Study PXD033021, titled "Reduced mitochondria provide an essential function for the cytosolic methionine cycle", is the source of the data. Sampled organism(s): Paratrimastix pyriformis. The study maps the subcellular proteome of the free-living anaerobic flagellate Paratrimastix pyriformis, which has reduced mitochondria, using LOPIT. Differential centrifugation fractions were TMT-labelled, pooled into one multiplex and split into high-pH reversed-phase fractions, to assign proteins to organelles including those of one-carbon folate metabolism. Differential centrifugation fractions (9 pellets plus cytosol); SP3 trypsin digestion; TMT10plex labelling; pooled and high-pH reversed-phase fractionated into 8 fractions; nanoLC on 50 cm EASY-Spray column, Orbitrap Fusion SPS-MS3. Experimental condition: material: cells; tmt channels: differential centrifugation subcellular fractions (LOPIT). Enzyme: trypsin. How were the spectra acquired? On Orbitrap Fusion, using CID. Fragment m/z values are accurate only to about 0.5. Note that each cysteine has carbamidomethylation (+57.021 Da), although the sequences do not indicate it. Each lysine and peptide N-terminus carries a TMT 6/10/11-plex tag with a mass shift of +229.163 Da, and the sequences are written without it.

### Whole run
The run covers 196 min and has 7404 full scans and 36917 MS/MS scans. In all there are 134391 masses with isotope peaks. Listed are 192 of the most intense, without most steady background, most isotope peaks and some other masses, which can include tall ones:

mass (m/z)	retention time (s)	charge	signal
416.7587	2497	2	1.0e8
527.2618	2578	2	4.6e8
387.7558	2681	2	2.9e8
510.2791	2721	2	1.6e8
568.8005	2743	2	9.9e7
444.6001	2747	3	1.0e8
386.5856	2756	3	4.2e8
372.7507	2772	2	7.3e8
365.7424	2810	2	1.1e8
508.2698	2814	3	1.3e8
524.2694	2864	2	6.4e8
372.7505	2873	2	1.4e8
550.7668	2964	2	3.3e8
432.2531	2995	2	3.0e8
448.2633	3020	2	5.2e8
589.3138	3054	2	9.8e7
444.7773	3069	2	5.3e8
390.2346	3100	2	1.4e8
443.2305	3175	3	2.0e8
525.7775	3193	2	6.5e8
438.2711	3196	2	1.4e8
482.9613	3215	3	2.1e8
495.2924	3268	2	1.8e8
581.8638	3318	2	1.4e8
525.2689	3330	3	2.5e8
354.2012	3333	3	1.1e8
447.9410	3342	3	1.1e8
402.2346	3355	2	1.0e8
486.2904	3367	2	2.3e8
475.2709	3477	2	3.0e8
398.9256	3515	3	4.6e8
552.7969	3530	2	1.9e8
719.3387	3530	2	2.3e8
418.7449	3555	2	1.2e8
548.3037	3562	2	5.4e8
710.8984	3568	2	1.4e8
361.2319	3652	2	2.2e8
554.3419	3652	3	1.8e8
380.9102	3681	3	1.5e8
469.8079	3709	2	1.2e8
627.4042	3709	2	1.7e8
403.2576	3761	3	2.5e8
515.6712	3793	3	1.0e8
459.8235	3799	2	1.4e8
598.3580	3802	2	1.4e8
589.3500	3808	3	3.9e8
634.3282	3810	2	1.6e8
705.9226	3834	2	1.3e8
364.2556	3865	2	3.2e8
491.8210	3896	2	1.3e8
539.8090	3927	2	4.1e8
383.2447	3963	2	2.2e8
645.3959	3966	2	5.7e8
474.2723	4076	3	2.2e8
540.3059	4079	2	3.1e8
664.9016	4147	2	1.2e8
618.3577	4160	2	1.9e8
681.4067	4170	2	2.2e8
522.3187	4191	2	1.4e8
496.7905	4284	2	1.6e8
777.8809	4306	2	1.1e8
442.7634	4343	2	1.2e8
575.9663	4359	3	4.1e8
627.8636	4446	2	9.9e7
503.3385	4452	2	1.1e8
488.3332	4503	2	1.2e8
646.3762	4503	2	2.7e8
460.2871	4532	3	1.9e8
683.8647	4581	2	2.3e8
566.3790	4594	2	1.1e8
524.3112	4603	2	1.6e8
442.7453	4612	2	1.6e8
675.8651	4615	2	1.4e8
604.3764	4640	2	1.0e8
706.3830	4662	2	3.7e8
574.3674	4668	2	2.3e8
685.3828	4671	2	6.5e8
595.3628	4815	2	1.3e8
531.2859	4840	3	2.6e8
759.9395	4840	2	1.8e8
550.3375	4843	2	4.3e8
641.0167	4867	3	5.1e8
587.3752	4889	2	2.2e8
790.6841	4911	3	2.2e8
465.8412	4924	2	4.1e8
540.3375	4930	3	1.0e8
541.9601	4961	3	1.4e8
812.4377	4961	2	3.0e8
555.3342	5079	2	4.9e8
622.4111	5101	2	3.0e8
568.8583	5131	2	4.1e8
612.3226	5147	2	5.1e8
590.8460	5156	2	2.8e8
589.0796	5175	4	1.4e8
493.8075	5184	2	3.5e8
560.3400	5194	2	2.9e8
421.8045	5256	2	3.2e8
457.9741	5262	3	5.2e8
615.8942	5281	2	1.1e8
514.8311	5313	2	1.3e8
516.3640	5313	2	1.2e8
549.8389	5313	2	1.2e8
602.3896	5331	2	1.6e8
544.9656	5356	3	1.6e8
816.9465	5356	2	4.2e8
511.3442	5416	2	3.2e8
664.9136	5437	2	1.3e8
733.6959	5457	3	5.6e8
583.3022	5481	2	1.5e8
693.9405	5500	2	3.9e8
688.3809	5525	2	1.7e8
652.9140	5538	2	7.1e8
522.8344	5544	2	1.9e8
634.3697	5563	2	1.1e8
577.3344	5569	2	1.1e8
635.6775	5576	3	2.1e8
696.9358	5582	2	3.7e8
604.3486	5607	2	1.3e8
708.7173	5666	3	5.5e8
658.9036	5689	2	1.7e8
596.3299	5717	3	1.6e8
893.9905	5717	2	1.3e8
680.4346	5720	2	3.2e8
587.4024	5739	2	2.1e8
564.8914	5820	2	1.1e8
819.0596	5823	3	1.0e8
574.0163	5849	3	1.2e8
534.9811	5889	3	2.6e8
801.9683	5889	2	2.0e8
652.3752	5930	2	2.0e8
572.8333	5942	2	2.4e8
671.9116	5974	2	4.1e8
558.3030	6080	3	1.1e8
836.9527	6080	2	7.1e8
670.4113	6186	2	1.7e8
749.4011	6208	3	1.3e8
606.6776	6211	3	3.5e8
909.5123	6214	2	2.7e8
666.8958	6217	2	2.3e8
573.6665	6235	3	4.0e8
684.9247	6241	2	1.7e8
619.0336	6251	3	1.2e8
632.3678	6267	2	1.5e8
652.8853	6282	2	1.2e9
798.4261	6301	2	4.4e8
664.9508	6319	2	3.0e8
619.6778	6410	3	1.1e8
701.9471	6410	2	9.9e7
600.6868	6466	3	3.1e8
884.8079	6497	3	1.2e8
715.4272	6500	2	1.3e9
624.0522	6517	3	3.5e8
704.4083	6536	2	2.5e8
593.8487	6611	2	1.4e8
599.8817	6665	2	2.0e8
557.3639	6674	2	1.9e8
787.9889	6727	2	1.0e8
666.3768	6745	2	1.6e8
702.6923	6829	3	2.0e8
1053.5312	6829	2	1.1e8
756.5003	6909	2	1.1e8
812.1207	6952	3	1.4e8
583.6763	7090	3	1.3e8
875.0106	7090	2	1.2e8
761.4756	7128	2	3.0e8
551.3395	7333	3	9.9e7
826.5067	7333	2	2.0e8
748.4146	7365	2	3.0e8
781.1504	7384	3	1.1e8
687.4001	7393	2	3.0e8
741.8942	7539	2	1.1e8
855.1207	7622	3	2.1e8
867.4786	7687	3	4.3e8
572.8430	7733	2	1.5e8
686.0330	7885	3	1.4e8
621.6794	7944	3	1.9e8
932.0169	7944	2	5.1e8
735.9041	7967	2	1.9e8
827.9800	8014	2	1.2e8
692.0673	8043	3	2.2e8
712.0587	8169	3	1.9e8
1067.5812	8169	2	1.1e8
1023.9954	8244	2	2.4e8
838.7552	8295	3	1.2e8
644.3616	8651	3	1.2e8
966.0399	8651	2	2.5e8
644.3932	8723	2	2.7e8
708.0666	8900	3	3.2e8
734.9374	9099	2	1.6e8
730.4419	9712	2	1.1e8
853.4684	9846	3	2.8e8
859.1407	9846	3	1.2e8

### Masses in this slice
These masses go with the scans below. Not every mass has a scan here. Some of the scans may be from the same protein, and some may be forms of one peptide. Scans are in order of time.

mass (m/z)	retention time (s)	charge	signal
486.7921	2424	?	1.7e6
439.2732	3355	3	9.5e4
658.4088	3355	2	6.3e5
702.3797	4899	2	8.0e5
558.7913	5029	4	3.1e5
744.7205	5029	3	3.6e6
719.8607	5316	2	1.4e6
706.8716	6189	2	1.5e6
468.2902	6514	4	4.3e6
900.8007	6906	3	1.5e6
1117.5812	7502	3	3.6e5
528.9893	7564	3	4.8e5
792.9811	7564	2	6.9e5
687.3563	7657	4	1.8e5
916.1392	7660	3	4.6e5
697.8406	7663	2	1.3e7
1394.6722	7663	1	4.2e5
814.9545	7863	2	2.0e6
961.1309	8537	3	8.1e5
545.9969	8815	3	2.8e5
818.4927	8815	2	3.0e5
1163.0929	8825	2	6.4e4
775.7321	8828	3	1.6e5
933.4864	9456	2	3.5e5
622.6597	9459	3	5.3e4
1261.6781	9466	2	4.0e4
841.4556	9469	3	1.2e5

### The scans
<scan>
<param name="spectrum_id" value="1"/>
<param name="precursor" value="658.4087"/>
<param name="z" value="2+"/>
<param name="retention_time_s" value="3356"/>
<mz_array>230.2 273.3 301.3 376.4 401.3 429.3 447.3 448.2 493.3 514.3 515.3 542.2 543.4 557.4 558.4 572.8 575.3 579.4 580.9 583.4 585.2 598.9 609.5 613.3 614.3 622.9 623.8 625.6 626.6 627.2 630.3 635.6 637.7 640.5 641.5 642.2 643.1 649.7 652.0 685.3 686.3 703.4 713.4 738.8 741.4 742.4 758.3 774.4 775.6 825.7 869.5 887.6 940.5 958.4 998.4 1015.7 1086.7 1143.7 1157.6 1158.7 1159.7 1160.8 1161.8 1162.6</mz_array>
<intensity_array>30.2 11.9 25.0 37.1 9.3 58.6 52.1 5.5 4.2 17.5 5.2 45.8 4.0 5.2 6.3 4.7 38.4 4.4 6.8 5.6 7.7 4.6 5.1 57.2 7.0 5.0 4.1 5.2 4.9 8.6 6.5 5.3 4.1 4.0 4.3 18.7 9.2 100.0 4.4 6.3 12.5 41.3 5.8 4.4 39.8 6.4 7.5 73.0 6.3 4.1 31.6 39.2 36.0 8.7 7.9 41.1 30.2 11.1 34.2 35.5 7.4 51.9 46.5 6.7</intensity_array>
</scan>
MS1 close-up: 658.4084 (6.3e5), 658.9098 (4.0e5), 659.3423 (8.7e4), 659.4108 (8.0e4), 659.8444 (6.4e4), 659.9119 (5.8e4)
Ranking:
#1 AQLAQQAK (99%)
Peak identities: [(376.4, "y1"), (447.3, "y2"), (575.3, "y3"), (703.4, "y4"), (774.4, "y5"), (887.6, "y6"), (1015.7, "y7"), (301.3, "b1"), (429.3, "b2"), (542.2, "b3"), (613.3, "b4"), (741.4, "b5"), (869.5, "b6"), (940.5, "b7"), (557.4, "y3-H2O"), (686.3, "y4-NH3"), (273.3, "a1"), (401.3, "a2"), (514.3, "a3"), (649.7, "precursor-H2O 2+"), (448.2, "y2 iso1"), (543.4, "b3 iso1"), (614.3, "b4 iso1"), (742.4, "b5 iso1"), (775.6, "y5 iso1")]

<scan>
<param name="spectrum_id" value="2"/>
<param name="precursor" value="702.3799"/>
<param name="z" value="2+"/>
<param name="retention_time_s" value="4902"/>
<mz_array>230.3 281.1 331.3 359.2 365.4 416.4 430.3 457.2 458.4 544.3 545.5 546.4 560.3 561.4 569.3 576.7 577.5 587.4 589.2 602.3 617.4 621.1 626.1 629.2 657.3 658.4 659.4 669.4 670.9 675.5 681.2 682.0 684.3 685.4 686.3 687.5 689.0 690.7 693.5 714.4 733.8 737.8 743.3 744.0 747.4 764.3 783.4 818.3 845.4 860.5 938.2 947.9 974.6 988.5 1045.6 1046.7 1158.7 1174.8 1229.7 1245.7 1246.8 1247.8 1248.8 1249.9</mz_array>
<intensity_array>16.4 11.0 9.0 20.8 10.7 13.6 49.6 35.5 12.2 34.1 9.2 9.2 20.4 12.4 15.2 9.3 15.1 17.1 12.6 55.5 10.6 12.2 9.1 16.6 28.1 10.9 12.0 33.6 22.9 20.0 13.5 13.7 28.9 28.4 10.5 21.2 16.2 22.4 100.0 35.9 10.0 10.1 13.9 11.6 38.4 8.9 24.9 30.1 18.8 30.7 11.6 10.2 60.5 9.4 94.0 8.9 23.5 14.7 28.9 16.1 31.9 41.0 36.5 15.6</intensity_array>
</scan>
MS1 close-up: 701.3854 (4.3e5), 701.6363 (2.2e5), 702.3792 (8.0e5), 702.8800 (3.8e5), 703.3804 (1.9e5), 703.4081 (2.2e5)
Ranking:
#1 EGQLGMEAIAR (99%)
Peak identities: [(430.3, "y4"), (747.4, "y7"), (860.5, "y8"), (988.5, "y9"), (1045.6, "y10"), (416.4, "b2"), (544.3, "b3"), (657.3, "b4"), (714.4, "b5"), (845.4, "b6"), (974.6, "b7"), (1158.7, "b9"), (1229.7, "b10"), (331.3, "a1"), (359.2, "y3 or b1"), (693.5, "precursor-H2O 2+"), (658.4, "b4 iso1"), (1046.7, "y10 iso1")]

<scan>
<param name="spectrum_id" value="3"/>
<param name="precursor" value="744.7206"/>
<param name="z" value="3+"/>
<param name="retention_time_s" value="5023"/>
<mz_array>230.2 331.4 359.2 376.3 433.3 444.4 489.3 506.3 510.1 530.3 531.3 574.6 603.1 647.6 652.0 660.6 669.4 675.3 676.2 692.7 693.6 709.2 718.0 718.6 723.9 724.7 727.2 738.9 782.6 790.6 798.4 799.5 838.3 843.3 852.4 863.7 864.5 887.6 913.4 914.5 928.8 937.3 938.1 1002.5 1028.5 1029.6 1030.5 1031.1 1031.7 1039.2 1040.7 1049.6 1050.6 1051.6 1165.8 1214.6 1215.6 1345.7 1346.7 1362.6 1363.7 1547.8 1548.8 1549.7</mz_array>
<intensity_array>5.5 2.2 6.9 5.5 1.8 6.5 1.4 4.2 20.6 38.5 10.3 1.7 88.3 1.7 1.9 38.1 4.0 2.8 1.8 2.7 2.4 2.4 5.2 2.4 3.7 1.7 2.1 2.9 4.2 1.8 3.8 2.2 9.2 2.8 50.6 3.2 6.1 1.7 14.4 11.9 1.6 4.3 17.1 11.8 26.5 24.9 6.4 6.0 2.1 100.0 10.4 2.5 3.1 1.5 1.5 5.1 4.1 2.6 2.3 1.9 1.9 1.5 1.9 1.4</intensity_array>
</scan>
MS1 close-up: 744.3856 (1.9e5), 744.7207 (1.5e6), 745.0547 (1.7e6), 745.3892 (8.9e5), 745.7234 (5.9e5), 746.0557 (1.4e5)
Ranking:
#1 EFYEDDGEMKPGK (99%)
Peak identities: [(376.3, "y1"), (433.3, "y2"), (530.3, "y3"), (887.6, "y4"), (444.4, "y4 2+"), (510.1, "y5 2+"), (603.1, "y7 2+"), (660.6, "y8 2+"), (718.0, "y9 2+"), (782.6, "y10 2+"), (359.2, "b1"), (506.3, "b2"), (669.4, "b3"), (798.4, "b4"), (913.4, "b5"), (1028.5, "b6"), (1214.6, "b8"), (1345.7, "b9"), (852.4, "b10 2+"), (331.4, "a1"), (738.9, "precursor-H2O 3+"), (531.3, "y3 iso1"), (799.5, "b4 iso1"), (1215.6, "b8 iso1"), (1346.7, "b9 iso1")]

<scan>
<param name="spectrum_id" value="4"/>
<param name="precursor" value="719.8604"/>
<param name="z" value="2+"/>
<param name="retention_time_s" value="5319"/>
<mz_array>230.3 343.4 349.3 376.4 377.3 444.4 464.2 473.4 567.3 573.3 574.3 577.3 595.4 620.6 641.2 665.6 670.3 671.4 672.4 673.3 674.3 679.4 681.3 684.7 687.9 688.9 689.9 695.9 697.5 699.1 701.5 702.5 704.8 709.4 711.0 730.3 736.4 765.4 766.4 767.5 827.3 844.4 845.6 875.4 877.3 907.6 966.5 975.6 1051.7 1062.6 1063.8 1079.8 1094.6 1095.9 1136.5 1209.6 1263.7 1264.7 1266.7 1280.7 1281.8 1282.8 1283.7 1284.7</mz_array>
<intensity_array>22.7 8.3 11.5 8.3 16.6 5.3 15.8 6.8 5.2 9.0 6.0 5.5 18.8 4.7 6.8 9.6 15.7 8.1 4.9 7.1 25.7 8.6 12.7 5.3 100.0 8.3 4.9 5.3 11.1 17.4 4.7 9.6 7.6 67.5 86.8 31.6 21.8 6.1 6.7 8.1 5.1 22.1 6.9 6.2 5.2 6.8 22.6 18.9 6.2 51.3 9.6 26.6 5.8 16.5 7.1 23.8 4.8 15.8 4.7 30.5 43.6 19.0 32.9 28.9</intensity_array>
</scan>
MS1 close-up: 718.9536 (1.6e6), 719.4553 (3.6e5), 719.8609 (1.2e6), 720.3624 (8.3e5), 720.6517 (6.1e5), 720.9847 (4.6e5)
Ranking:
#1 FSMNPCLGQR (99%)
Peak identities: [(473.4, "y4"), (730.3, "y6"), (844.4, "y7"), (975.6, "y8"), (1062.6, "y9"), (377.3, "b1"), (464.2, "b2"), (595.4, "b3"), (709.4, "b4"), (966.5, "b6"), (1136.5, "b8"), (1264.7, "b9"), (343.4, "y3-NH3"), (827.3, "y7-NH3"), (577.3, "b3-H2O"), (349.3, "a1"), (567.3, "a3"), (681.3, "a4"), (1051.7, "a7"), (711.0, "precursor-H2O 2+")]

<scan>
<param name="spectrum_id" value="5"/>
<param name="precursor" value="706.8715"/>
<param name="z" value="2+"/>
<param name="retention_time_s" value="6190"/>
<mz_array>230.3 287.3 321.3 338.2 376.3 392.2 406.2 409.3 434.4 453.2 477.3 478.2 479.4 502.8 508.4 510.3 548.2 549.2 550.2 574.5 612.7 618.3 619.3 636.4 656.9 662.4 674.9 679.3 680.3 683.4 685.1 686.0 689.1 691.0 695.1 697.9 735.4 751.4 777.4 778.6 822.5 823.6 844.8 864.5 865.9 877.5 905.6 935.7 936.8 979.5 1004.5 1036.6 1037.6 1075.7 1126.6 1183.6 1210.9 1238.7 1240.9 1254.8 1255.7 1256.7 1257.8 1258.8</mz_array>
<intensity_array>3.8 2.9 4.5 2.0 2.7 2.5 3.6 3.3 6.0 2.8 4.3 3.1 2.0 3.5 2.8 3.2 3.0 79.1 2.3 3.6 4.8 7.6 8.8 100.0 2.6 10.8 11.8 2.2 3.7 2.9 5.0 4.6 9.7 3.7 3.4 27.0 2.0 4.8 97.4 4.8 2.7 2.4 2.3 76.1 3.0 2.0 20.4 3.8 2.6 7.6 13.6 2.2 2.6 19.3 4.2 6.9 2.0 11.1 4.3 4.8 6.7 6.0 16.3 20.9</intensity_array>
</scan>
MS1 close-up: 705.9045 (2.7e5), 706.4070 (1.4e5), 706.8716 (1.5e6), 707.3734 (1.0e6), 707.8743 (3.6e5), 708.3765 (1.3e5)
Ranking:
#1 GFDLDQVAYR (99%)
Peak identities: [(338.2, "y2"), (409.3, "y3"), (508.4, "y4"), (636.4, "y5"), (751.4, "y6"), (376.3, "y6 2+"), (864.5, "y7"), (979.5, "y8"), (1126.6, "y9"), (287.3, "b1"), (434.4, "b2"), (549.2, "b3"), (662.4, "b4"), (777.4, "b5"), (905.6, "b6"), (1004.5, "b7"), (1075.7, "b8"), (1238.7, "b9"), (392.2, "y3-NH3"), (619.3, "y5-NH3"), (877.5, "a6"), (697.9, "precursor-H2O 2+"), (550.2, "b3 iso1")]

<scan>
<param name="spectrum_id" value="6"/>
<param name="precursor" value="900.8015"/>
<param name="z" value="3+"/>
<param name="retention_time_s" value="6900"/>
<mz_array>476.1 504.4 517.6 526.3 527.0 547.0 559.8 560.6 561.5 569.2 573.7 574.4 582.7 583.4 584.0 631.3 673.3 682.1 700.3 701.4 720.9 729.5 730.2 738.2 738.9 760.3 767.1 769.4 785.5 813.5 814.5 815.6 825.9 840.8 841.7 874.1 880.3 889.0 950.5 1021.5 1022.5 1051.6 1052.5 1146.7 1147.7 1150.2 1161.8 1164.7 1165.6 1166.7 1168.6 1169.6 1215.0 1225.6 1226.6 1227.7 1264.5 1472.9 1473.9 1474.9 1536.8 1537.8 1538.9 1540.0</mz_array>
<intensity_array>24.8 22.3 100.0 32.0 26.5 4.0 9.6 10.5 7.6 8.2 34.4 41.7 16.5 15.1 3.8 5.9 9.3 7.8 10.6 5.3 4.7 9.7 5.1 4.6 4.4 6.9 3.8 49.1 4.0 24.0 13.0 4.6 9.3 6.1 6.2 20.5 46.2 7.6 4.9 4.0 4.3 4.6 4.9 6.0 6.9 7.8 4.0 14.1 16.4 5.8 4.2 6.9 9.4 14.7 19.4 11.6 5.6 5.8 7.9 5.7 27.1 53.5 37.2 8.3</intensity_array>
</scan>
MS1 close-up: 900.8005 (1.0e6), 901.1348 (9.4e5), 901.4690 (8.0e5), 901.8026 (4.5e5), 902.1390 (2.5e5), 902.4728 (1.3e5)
Ranking:
#1 LNENIHTIPTIGFNM(ox)EEVEVR (99%)
Peak identities: [(1021.5, "y8"), (1168.6, "y9"), (1225.6, "y10"), (1536.8, "y13"), (813.5, "b5"), (950.5, "b6"), (476.1, "b6 2+"), (1051.6, "b7"), (526.3, "b7 2+"), (1164.7, "b8"), (682.1, "b10 2+"), (767.1, "b12 2+"), (1146.7, "b8-H2O"), (1147.7, "b8-NH3"), (729.5, "b11-H2O 2+"), (785.5, "a5"), (814.5, "b5 iso1")]

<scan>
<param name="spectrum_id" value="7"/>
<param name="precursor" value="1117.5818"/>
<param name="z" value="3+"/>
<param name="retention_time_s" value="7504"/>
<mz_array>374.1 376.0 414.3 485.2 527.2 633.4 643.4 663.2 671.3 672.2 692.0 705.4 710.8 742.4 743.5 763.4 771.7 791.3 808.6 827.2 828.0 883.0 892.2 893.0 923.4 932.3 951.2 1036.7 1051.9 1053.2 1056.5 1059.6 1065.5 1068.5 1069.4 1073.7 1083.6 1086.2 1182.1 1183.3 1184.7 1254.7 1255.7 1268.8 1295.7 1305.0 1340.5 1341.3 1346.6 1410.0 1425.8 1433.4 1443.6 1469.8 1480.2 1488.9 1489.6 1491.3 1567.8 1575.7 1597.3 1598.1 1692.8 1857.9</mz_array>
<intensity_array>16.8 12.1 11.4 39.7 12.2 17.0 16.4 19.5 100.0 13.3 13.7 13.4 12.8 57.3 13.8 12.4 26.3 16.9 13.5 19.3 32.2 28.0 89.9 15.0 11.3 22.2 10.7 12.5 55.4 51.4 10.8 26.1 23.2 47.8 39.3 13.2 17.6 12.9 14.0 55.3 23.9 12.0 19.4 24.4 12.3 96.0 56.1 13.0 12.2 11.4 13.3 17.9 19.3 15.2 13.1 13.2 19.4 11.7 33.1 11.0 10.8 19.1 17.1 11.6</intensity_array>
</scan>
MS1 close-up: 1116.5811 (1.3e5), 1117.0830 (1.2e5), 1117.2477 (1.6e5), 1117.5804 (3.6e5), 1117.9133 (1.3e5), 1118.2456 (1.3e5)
Ranking:
#1 AIAWAPEGTAAPSDEPTDRPSLLVSVDAAGR picked at isotope +1 (90%)
Peak identities: [(374.1, "y4"), (1184.7, "y12"), (827.2, "y16 2+"), (892.2, "y17 2+"), (633.4, "y18 3+"), (1305.0, "y26 2+"), (1433.4, "y28 2+"), (414.3, "b2"), (485.2, "b3"), (671.3, "b4"), (742.4, "b5"), (1268.8, "b11"), (1567.8, "b14"), (1083.6, "b19 2+"), (1488.9, "b27 2+"), (883.0, "y17-H2O 2+"), (1295.7, "y26-H2O 2+"), (643.4, "a4"), (1340.5, "y27 2+ or y13"), (672.2, "b4 iso1"), (743.5, "b5 iso1")]

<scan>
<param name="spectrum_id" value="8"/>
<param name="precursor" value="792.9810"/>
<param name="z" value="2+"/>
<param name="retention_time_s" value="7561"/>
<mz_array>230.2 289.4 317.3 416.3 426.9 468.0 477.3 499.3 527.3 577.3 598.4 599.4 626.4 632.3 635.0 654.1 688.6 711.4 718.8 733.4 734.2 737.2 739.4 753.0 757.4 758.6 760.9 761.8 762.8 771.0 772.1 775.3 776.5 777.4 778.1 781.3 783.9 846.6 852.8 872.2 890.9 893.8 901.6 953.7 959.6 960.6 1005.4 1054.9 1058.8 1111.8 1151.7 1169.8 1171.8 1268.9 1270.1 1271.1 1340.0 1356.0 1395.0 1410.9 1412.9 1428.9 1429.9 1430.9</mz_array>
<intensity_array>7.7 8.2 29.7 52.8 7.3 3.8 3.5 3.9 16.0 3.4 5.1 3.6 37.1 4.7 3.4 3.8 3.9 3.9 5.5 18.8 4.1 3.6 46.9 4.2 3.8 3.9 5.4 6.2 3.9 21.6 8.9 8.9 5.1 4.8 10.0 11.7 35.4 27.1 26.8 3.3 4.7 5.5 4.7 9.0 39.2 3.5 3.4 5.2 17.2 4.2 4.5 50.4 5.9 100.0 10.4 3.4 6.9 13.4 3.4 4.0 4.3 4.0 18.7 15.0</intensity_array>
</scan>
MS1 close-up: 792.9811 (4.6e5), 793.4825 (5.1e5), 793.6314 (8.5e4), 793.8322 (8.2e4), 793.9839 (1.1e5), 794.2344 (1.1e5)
Ranking:
#1 SPLVLITTDVAAR (99%)
Peak identities: [(416.3, "y4"), (632.3, "y6"), (733.4, "y7"), (846.6, "y8"), (959.6, "y9"), (1058.8, "y10"), (1171.8, "y11"), (1268.9, "y12"), (635.0, "y12 2+"), (527.3, "b3"), (626.4, "b4"), (739.4, "b5"), (852.8, "b6"), (953.7, "b7"), (1054.9, "b8"), (1169.8, "b9"), (1340.0, "b11"), (1410.9, "b12"), (1151.7, "b9-H2O"), (289.4, "a1"), (598.4, "a4"), (317.3, "y3 or b1"), (783.9, "precursor-H2O 2+"), (734.2, "y7 iso1"), (960.6, "y9 iso1"), (1270.1, "y12 iso1")]

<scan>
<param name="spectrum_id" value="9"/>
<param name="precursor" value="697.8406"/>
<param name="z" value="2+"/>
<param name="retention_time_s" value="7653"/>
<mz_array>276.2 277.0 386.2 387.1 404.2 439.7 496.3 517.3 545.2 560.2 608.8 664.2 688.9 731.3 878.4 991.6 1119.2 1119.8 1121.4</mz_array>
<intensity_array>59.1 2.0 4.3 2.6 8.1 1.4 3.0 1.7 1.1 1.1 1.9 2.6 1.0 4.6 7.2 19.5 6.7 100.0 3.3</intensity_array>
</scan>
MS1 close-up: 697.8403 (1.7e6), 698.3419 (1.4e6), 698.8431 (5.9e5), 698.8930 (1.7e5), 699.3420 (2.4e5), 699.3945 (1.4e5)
Ranking:
#1 NNSWFIQPC (99%)
Peak identities: [(276.2, "y2"), (404.2, "y3"), (664.2, "y5"), (545.2, "b3"), (731.3, "b4"), (878.4, "b5"), (991.6, "b6"), (1119.8, "b7"), (386.2, "y3-H2O")]

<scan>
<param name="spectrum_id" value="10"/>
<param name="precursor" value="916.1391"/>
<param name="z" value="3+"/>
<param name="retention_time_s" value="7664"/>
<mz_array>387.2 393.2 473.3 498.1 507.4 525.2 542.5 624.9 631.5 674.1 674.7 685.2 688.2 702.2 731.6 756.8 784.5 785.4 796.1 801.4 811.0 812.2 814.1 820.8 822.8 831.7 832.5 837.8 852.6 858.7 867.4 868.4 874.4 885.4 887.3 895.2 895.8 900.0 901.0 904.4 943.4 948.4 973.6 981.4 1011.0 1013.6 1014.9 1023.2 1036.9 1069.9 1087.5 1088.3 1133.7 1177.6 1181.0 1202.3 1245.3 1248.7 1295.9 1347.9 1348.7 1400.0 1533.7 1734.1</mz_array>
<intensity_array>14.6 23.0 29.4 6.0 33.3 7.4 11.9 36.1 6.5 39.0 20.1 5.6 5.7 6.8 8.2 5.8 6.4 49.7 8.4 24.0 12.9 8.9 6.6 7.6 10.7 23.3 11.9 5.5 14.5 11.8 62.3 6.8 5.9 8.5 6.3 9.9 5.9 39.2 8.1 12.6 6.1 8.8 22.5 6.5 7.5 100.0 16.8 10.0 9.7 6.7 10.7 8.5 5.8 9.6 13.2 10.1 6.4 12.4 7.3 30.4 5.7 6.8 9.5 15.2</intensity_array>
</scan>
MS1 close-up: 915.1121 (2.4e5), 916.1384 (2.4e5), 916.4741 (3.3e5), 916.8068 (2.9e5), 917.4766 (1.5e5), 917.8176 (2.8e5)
Ranking:
#1 ITEEEFAQAVGEEAPMPTNPK (99%)
Peak identities: [(473.3, "y2"), (393.2, "y5 2+"), (1013.6, "y7"), (507.4, "y7 2+"), (1400.0, "y11"), (885.4, "y15 2+"), (1023.2, "y17 2+"), (1087.5, "y18 2+"), (831.7, "b5"), (1177.6, "b8"), (1248.7, "b9"), (624.9, "b9 2+"), (1347.9, "b10"), (674.1, "b10 2+"), (1533.7, "b12"), (1734.1, "b14"), (867.4, "b14 2+"), (858.7, "b14-H2O 2+"), (785.4, "y5 or y13 2+"), (832.5, "b5 iso1"), (1348.7, "b10 iso1")]

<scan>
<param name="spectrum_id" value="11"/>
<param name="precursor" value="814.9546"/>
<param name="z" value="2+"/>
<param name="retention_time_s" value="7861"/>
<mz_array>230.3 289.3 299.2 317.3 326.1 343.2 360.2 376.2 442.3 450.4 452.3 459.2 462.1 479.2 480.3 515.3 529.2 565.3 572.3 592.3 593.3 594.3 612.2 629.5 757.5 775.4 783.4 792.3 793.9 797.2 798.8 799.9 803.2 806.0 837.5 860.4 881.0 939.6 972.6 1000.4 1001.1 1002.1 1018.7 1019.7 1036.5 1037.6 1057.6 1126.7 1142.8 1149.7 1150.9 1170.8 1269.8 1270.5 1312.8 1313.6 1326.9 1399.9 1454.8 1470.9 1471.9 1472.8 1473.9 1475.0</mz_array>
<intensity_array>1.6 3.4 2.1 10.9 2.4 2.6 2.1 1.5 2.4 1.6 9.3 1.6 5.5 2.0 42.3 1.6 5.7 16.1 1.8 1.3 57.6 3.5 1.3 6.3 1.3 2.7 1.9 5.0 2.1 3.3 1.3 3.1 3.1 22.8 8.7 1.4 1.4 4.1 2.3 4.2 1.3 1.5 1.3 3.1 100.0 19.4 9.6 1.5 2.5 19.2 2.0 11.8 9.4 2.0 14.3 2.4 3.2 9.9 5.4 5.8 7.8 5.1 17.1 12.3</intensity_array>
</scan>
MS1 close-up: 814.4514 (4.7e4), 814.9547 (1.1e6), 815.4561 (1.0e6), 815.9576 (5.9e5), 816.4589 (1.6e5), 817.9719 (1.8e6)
Ranking:
#1 SYLPFYGLVGQR (99%)
Peak identities: [(360.2, "y3"), (629.5, "y6"), (792.3, "y7"), (939.6, "y8"), (1036.5, "y9"), (1149.7, "y10"), (1312.8, "y11"), (317.3, "b1"), (480.3, "b2"), (593.3, "b3"), (837.5, "b5"), (1000.4, "b6"), (1057.6, "b7"), (1170.8, "b8"), (1269.8, "b9"), (1326.9, "b10"), (1454.8, "b11"), (343.2, "y3-NH3"), (442.3, "y4-NH3"), (775.4, "y7-NH3"), (1019.7, "y9-NH3"), (289.3, "a1"), (452.3, "a2"), (565.3, "a3"), (972.6, "a6"), (1142.8, "a8"), (806.0, "precursor-H2O 2+"), (594.3, "b3 iso1"), (1037.6, "y9 iso1"), (1150.9, "y10 iso1"), (1313.6, "y11 iso1")]

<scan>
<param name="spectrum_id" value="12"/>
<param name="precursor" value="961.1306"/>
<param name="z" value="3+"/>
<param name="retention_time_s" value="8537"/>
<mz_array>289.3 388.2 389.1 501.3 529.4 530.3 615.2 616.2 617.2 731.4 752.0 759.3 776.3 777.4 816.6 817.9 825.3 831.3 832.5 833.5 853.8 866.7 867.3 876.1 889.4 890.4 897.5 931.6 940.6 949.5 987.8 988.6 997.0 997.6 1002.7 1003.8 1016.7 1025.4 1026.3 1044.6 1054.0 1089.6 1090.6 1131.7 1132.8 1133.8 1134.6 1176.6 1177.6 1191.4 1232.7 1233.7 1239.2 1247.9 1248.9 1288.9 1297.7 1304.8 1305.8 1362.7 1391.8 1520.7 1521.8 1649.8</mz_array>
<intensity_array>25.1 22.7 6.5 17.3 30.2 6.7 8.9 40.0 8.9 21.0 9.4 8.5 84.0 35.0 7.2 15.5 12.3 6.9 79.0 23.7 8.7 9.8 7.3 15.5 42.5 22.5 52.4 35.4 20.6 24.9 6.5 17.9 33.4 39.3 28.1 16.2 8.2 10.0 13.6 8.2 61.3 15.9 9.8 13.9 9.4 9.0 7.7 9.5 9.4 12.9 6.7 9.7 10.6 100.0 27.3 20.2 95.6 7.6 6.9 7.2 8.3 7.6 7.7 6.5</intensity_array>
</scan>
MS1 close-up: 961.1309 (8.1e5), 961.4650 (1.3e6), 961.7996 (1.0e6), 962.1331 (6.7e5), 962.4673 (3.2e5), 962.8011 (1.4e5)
Ranking:
#1 SLVSDTPCSAGSEETELLCDLVNR (99%)
Peak identities: [(388.2, "y3"), (501.3, "y4"), (616.2, "y5"), (776.3, "y6"), (889.4, "y7"), (1002.7, "y8"), (1131.7, "y9"), (1232.7, "y10"), (817.9, "y14 2+"), (853.8, "y15 2+"), (1025.4, "y18 2+"), (529.4, "b3"), (731.4, "b5"), (832.5, "b6"), (1089.6, "b8"), (1176.6, "b9"), (1304.8, "b11"), (1391.8, "b12"), (1520.7, "b13"), (1649.8, "b14"), (825.3, "b14 2+"), (876.1, "b15 2+"), (940.6, "b16 2+"), (997.0, "b17 2+"), (1191.4, "b20 2+"), (1247.9, "b21 2+"), (759.3, "y6-NH3"), (1016.7, "y18-H2O 2+"), (752.0, "b13-H2O 2+"), (816.6, "b14-H2O 2+"), (931.6, "b16-H2O 2+"), (987.8, "b17-H2O 2+"), (1044.6, "b18-H2O 2+"), (289.3, "y2 or a1"), (389.1, "y3 iso1"), (530.3, "b3 iso1"), (617.2, "y5 iso1"), (777.4, "y6 iso1"), (833.5, "b6 iso1"), (890.4, "y7 iso1"), (1003.8, "y8 iso1"), (1090.6, "b8 iso1"), (1132.8, "y9 iso1"), (1305.8, "b11 iso1"), (1521.8, "b13 iso1")]

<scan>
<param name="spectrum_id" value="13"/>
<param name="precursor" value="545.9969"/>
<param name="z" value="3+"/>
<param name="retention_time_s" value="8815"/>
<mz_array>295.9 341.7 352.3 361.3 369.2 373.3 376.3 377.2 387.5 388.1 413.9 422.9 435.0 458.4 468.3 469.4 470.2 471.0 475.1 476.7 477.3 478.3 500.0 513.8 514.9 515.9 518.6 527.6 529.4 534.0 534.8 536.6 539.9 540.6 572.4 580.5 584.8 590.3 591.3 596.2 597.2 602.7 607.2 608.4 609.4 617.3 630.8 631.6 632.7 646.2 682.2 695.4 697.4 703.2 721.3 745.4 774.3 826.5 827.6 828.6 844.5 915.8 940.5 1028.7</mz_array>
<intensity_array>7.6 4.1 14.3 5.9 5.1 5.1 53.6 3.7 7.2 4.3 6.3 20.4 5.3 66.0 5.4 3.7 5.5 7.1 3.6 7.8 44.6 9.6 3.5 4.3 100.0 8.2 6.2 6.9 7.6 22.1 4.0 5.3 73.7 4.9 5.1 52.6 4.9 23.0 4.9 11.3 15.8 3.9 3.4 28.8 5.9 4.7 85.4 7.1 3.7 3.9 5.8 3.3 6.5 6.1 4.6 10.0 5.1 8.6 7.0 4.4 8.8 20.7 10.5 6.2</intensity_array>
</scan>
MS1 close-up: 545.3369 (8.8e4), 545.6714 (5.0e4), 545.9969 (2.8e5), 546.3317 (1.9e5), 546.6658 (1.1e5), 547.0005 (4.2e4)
Ranking:
#1 TLSDVVALMTK (99%)
Peak identities: [(376.3, "y1"), (477.3, "y2"), (608.4, "y3"), (597.2, "y9 2+"), (745.4, "b5"), (373.3, "b5 2+"), (844.5, "b6"), (422.9, "b6 2+"), (458.4, "b7 2+"), (1028.7, "b8"), (514.9, "b8 2+"), (580.5, "b9 2+"), (630.8, "b10 2+"), (590.3, "y3-H2O"), (826.5, "b6-H2O"), (539.9, "precursor-H2O 3+"), (377.2, "y1 iso1"), (478.3, "y2 iso1"), (591.3, "y3-H2O iso1"), (609.4, "y3 iso1")]

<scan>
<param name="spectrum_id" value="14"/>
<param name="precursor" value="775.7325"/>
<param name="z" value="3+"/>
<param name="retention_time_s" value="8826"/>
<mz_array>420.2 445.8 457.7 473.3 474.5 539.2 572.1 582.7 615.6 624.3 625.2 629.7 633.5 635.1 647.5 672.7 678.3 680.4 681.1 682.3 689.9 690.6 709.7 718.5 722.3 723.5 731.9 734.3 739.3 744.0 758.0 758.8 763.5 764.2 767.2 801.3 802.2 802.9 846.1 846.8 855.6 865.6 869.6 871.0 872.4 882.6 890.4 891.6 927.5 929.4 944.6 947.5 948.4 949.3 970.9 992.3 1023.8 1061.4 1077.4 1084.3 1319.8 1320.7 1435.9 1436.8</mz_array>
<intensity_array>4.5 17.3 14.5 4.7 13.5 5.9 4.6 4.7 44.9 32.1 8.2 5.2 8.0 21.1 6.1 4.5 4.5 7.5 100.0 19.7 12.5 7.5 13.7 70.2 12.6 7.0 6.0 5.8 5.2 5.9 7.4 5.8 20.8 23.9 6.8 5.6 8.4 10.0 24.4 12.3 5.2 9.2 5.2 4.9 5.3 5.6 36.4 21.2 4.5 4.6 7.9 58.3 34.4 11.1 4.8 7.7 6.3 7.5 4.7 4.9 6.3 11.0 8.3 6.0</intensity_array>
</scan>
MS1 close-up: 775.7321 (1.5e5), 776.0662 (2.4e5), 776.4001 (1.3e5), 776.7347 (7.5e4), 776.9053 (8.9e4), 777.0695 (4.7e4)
Ranking:
#1 SLEELFESTLGPASGSASASR (90%)
Peak identities: [(420.2, "y4"), (635.1, "y7"), (722.3, "y8"), (890.4, "y10"), (445.8, "y10 2+"), (947.5, "y11"), (474.5, "y11 2+"), (801.3, "b5"), (1077.4, "b7"), (633.5, "b9 2+"), (1435.9, "b11"), (718.5, "b11 2+"), (802.9, "b13 2+"), (846.1, "b14 2+"), (473.3, "y5-H2O"), (929.4, "y11-H2O"), (681.1, "b10-H2O 2+"), (758.0, "b12-H2O 2+"), (865.6, "b15-H2O 2+"), (944.6, "b17-H2O 2+"), (723.5, "y8 iso1"), (1436.8, "b11 iso1")]

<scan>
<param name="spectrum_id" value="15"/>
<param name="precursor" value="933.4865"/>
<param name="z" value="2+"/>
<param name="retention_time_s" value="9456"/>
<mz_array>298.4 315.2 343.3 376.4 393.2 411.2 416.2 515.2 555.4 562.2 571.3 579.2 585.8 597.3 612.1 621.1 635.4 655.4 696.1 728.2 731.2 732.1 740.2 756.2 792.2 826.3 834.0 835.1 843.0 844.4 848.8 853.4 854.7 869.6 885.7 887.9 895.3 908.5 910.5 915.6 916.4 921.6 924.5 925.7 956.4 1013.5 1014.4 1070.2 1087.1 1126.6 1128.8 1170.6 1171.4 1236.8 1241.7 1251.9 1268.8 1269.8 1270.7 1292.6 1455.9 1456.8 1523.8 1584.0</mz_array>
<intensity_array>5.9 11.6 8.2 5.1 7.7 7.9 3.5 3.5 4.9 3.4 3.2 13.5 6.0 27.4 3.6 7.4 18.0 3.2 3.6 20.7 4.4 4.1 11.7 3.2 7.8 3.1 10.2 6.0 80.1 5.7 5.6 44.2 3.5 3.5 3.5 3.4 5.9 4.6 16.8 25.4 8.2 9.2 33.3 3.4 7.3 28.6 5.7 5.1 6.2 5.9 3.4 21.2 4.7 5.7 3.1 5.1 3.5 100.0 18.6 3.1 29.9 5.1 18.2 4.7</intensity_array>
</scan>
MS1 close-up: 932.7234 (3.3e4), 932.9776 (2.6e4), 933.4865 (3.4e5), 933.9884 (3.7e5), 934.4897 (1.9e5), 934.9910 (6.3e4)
Ranking:
#1 LPDGQLGPYVWQTY (99%)
Peak identities: [(411.2, "y3"), (597.3, "y4"), (956.4, "y7"), (1013.5, "y8"), (1126.6, "y9"), (1523.8, "y13"), (343.3, "b1"), (555.4, "b3"), (740.2, "b5"), (853.4, "b6"), (910.5, "b7"), (1170.6, "b9"), (1269.8, "b10"), (1455.9, "b11"), (1584.0, "b12"), (393.2, "y3-H2O"), (579.2, "y4-H2O"), (315.2, "a1"), (1241.7, "a10"), (924.5, "precursor-H2O 2+"), (1014.4, "y8 iso1"), (1270.7, "b10 iso1"), (1456.8, "b11 iso1")]

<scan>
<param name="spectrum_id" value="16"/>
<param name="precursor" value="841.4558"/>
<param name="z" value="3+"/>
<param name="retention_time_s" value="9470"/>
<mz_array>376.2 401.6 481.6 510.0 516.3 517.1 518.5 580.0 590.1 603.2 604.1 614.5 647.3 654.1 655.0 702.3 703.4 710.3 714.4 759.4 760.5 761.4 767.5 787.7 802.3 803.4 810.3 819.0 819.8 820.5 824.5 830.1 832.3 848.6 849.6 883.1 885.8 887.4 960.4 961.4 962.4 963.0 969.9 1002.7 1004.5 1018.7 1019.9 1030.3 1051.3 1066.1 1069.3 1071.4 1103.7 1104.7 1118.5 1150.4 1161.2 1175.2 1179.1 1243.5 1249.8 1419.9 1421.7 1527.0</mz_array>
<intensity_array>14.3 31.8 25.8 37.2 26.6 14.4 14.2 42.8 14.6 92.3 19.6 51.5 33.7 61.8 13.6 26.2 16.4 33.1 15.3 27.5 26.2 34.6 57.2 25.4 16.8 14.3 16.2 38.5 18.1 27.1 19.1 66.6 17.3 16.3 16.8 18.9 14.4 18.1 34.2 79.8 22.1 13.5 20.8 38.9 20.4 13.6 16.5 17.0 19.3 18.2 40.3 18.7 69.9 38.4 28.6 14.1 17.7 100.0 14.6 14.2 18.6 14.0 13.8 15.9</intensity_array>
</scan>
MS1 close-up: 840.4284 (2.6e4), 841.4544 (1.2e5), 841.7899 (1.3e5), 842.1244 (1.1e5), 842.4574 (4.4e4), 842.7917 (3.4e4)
Ranking:
#1 LTAVSFLGCAGITDQGVSDLIR (99%)
Peak identities: [(401.6, "y3"), (516.3, "y4"), (603.2, "y5"), (702.3, "y6"), (759.4, "y7"), (887.4, "y8"), (1002.7, "y9"), (1103.7, "y10"), (614.5, "b4"), (848.6, "b6"), (961.4, "b7"), (1018.7, "b8"), (510.0, "b8 2+"), (1249.8, "b10"), (654.1, "b11 2+"), (1419.9, "b12"), (710.3, "b12 2+"), (960.4, "b17 2+"), (1118.5, "b20 2+"), (820.5, "a6"), (1004.5, "y19 2+ or b18 2+"), (604.1, "y5 iso1"), (962.4, "b7 iso1"), (1104.7, "y10 iso1")]

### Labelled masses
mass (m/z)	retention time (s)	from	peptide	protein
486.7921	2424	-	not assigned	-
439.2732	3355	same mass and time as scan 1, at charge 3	AQLAQQAK	Long chain acyl-CoA synthetase 7 (A0ABQ8UP42)
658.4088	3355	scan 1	AQLAQQAK	Long chain acyl-CoA synthetase 7 (A0ABQ8UP42)
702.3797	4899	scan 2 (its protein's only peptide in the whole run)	EGQLGMEAIAR	B box-type domain-containing protein (A0ABQ8ULH0) (rests on one peptide)
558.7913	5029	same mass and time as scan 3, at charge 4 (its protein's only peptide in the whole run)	EFYEDDGEMKPGK	Transcriptional Coactivator p15 (PC4) (A0ABQ8UD90) (rests on one peptide)
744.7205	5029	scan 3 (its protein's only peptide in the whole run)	EFYEDDGEMKPGK	Transcriptional Coactivator p15 (PC4) (A0ABQ8UD90) (rests on one peptide)
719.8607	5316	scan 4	FSMNPCLGQR	Long chain acyl-CoA synthetase 7 (A0ABQ8UP42)
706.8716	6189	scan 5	GFDLDQVAYR	ATP-dependent RNA helicase (A0ABQ8UEX4)
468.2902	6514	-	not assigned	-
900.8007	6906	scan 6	LNENIHTIPTIGFNM(ox)EEVEVR	ADP-ribosylation factor 1 (A0ABQ8UBF6)
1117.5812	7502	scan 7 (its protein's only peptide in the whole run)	AIAWAPEGTAAPSDEPTDRPSLLVSVDAAGR picked at isotope +1	Uncharacterized protein (A0ABQ8UWS4) (rests on one peptide)
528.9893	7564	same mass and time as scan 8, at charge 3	SPLVLITTDVAAR	ATP-dependent RNA helicase (A0ABQ8UEX4)
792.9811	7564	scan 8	SPLVLITTDVAAR	ATP-dependent RNA helicase (A0ABQ8UEX4)
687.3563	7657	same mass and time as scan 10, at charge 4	ITEEEFAQAVGEEAPMPTNPK	ATP-dependent RNA helicase (A0ABQ8UEX4)
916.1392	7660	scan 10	ITEEEFAQAVGEEAPMPTNPK	ATP-dependent RNA helicase (A0ABQ8UEX4)
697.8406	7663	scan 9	NNSWFIQPC	ADP-ribosylation factor 1 (A0ABQ8UBF6)
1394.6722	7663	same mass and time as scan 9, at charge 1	NNSWFIQPC	ADP-ribosylation factor 1 (A0ABQ8UBF6)
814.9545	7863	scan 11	SYLPFYGLVGQR	Long chain acyl-CoA synthetase 7 (A0ABQ8UP42)
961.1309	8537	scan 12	SLVSDTPCSAGSEETELLCDLVNR	CUE domain-containing protein (A0ABQ8UIP9)
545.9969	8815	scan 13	TLSDVVALMTK	CUE domain-containing protein (A0ABQ8UIP9)
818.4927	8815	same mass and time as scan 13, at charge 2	TLSDVVALMTK	CUE domain-containing protein (A0ABQ8UIP9)
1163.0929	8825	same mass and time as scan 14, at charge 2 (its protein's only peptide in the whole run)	SLEELFESTLGPASGSASASR	Kinesin family member 7 (A0ABQ8UW36) (rests on one peptide)
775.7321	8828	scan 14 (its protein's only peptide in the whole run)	SLEELFESTLGPASGSASASR	Kinesin family member 7 (A0ABQ8UW36) (rests on one peptide)
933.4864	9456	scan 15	LPDGQLGPYVWQTY	Long chain acyl-CoA synthetase 7 (A0ABQ8UP42)
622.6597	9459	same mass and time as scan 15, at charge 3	LPDGQLGPYVWQTY	Long chain acyl-CoA synthetase 7 (A0ABQ8UP42)
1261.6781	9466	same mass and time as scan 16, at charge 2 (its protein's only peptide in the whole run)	LTAVSFLGCAGITDQGVSDLIR	F-box/LRR-repeat protein 15-like leucin rich repeat domain-containing protein (A0ABQ8UP24) (rests on one peptide)
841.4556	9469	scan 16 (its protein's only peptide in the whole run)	LTAVSFLGCAGITDQGVSDLIR	F-box/LRR-repeat protein 15-like leucin rich repeat domain-containing protein (A0ABQ8UP24) (rests on one peptide)

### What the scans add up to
- Scans 1, 4, 11 and 15: 4 peptides of Long chain acyl-CoA synthetase 7 (PAPYR_4193, A0ABQ8UP42). These scans cover residues 39-50, 287-296, 299-312 and 901-908 of its 972 residues.
- Scans 5, 8 and 10: 3 peptides of ATP-dependent RNA helicase (PAPYR_9667, A0ABQ8UEX4). These scans cover residues 360-372, 551-560 and 632-652 of its 845 residues.
- Scans 6 and 9: 2 peptides of ADP-ribosylation factor 1 (PAPYR_8108, A0ABQ8UBF6). These scans cover residues 73-93 and 193-201 of its 225 residues.
- Scans 12 and 13: 2 peptides of CUE domain-containing protein (PAPYR_6616, A0ABQ8UIP9). These scans cover residues 108-118 and 616-639 of its 923 residues.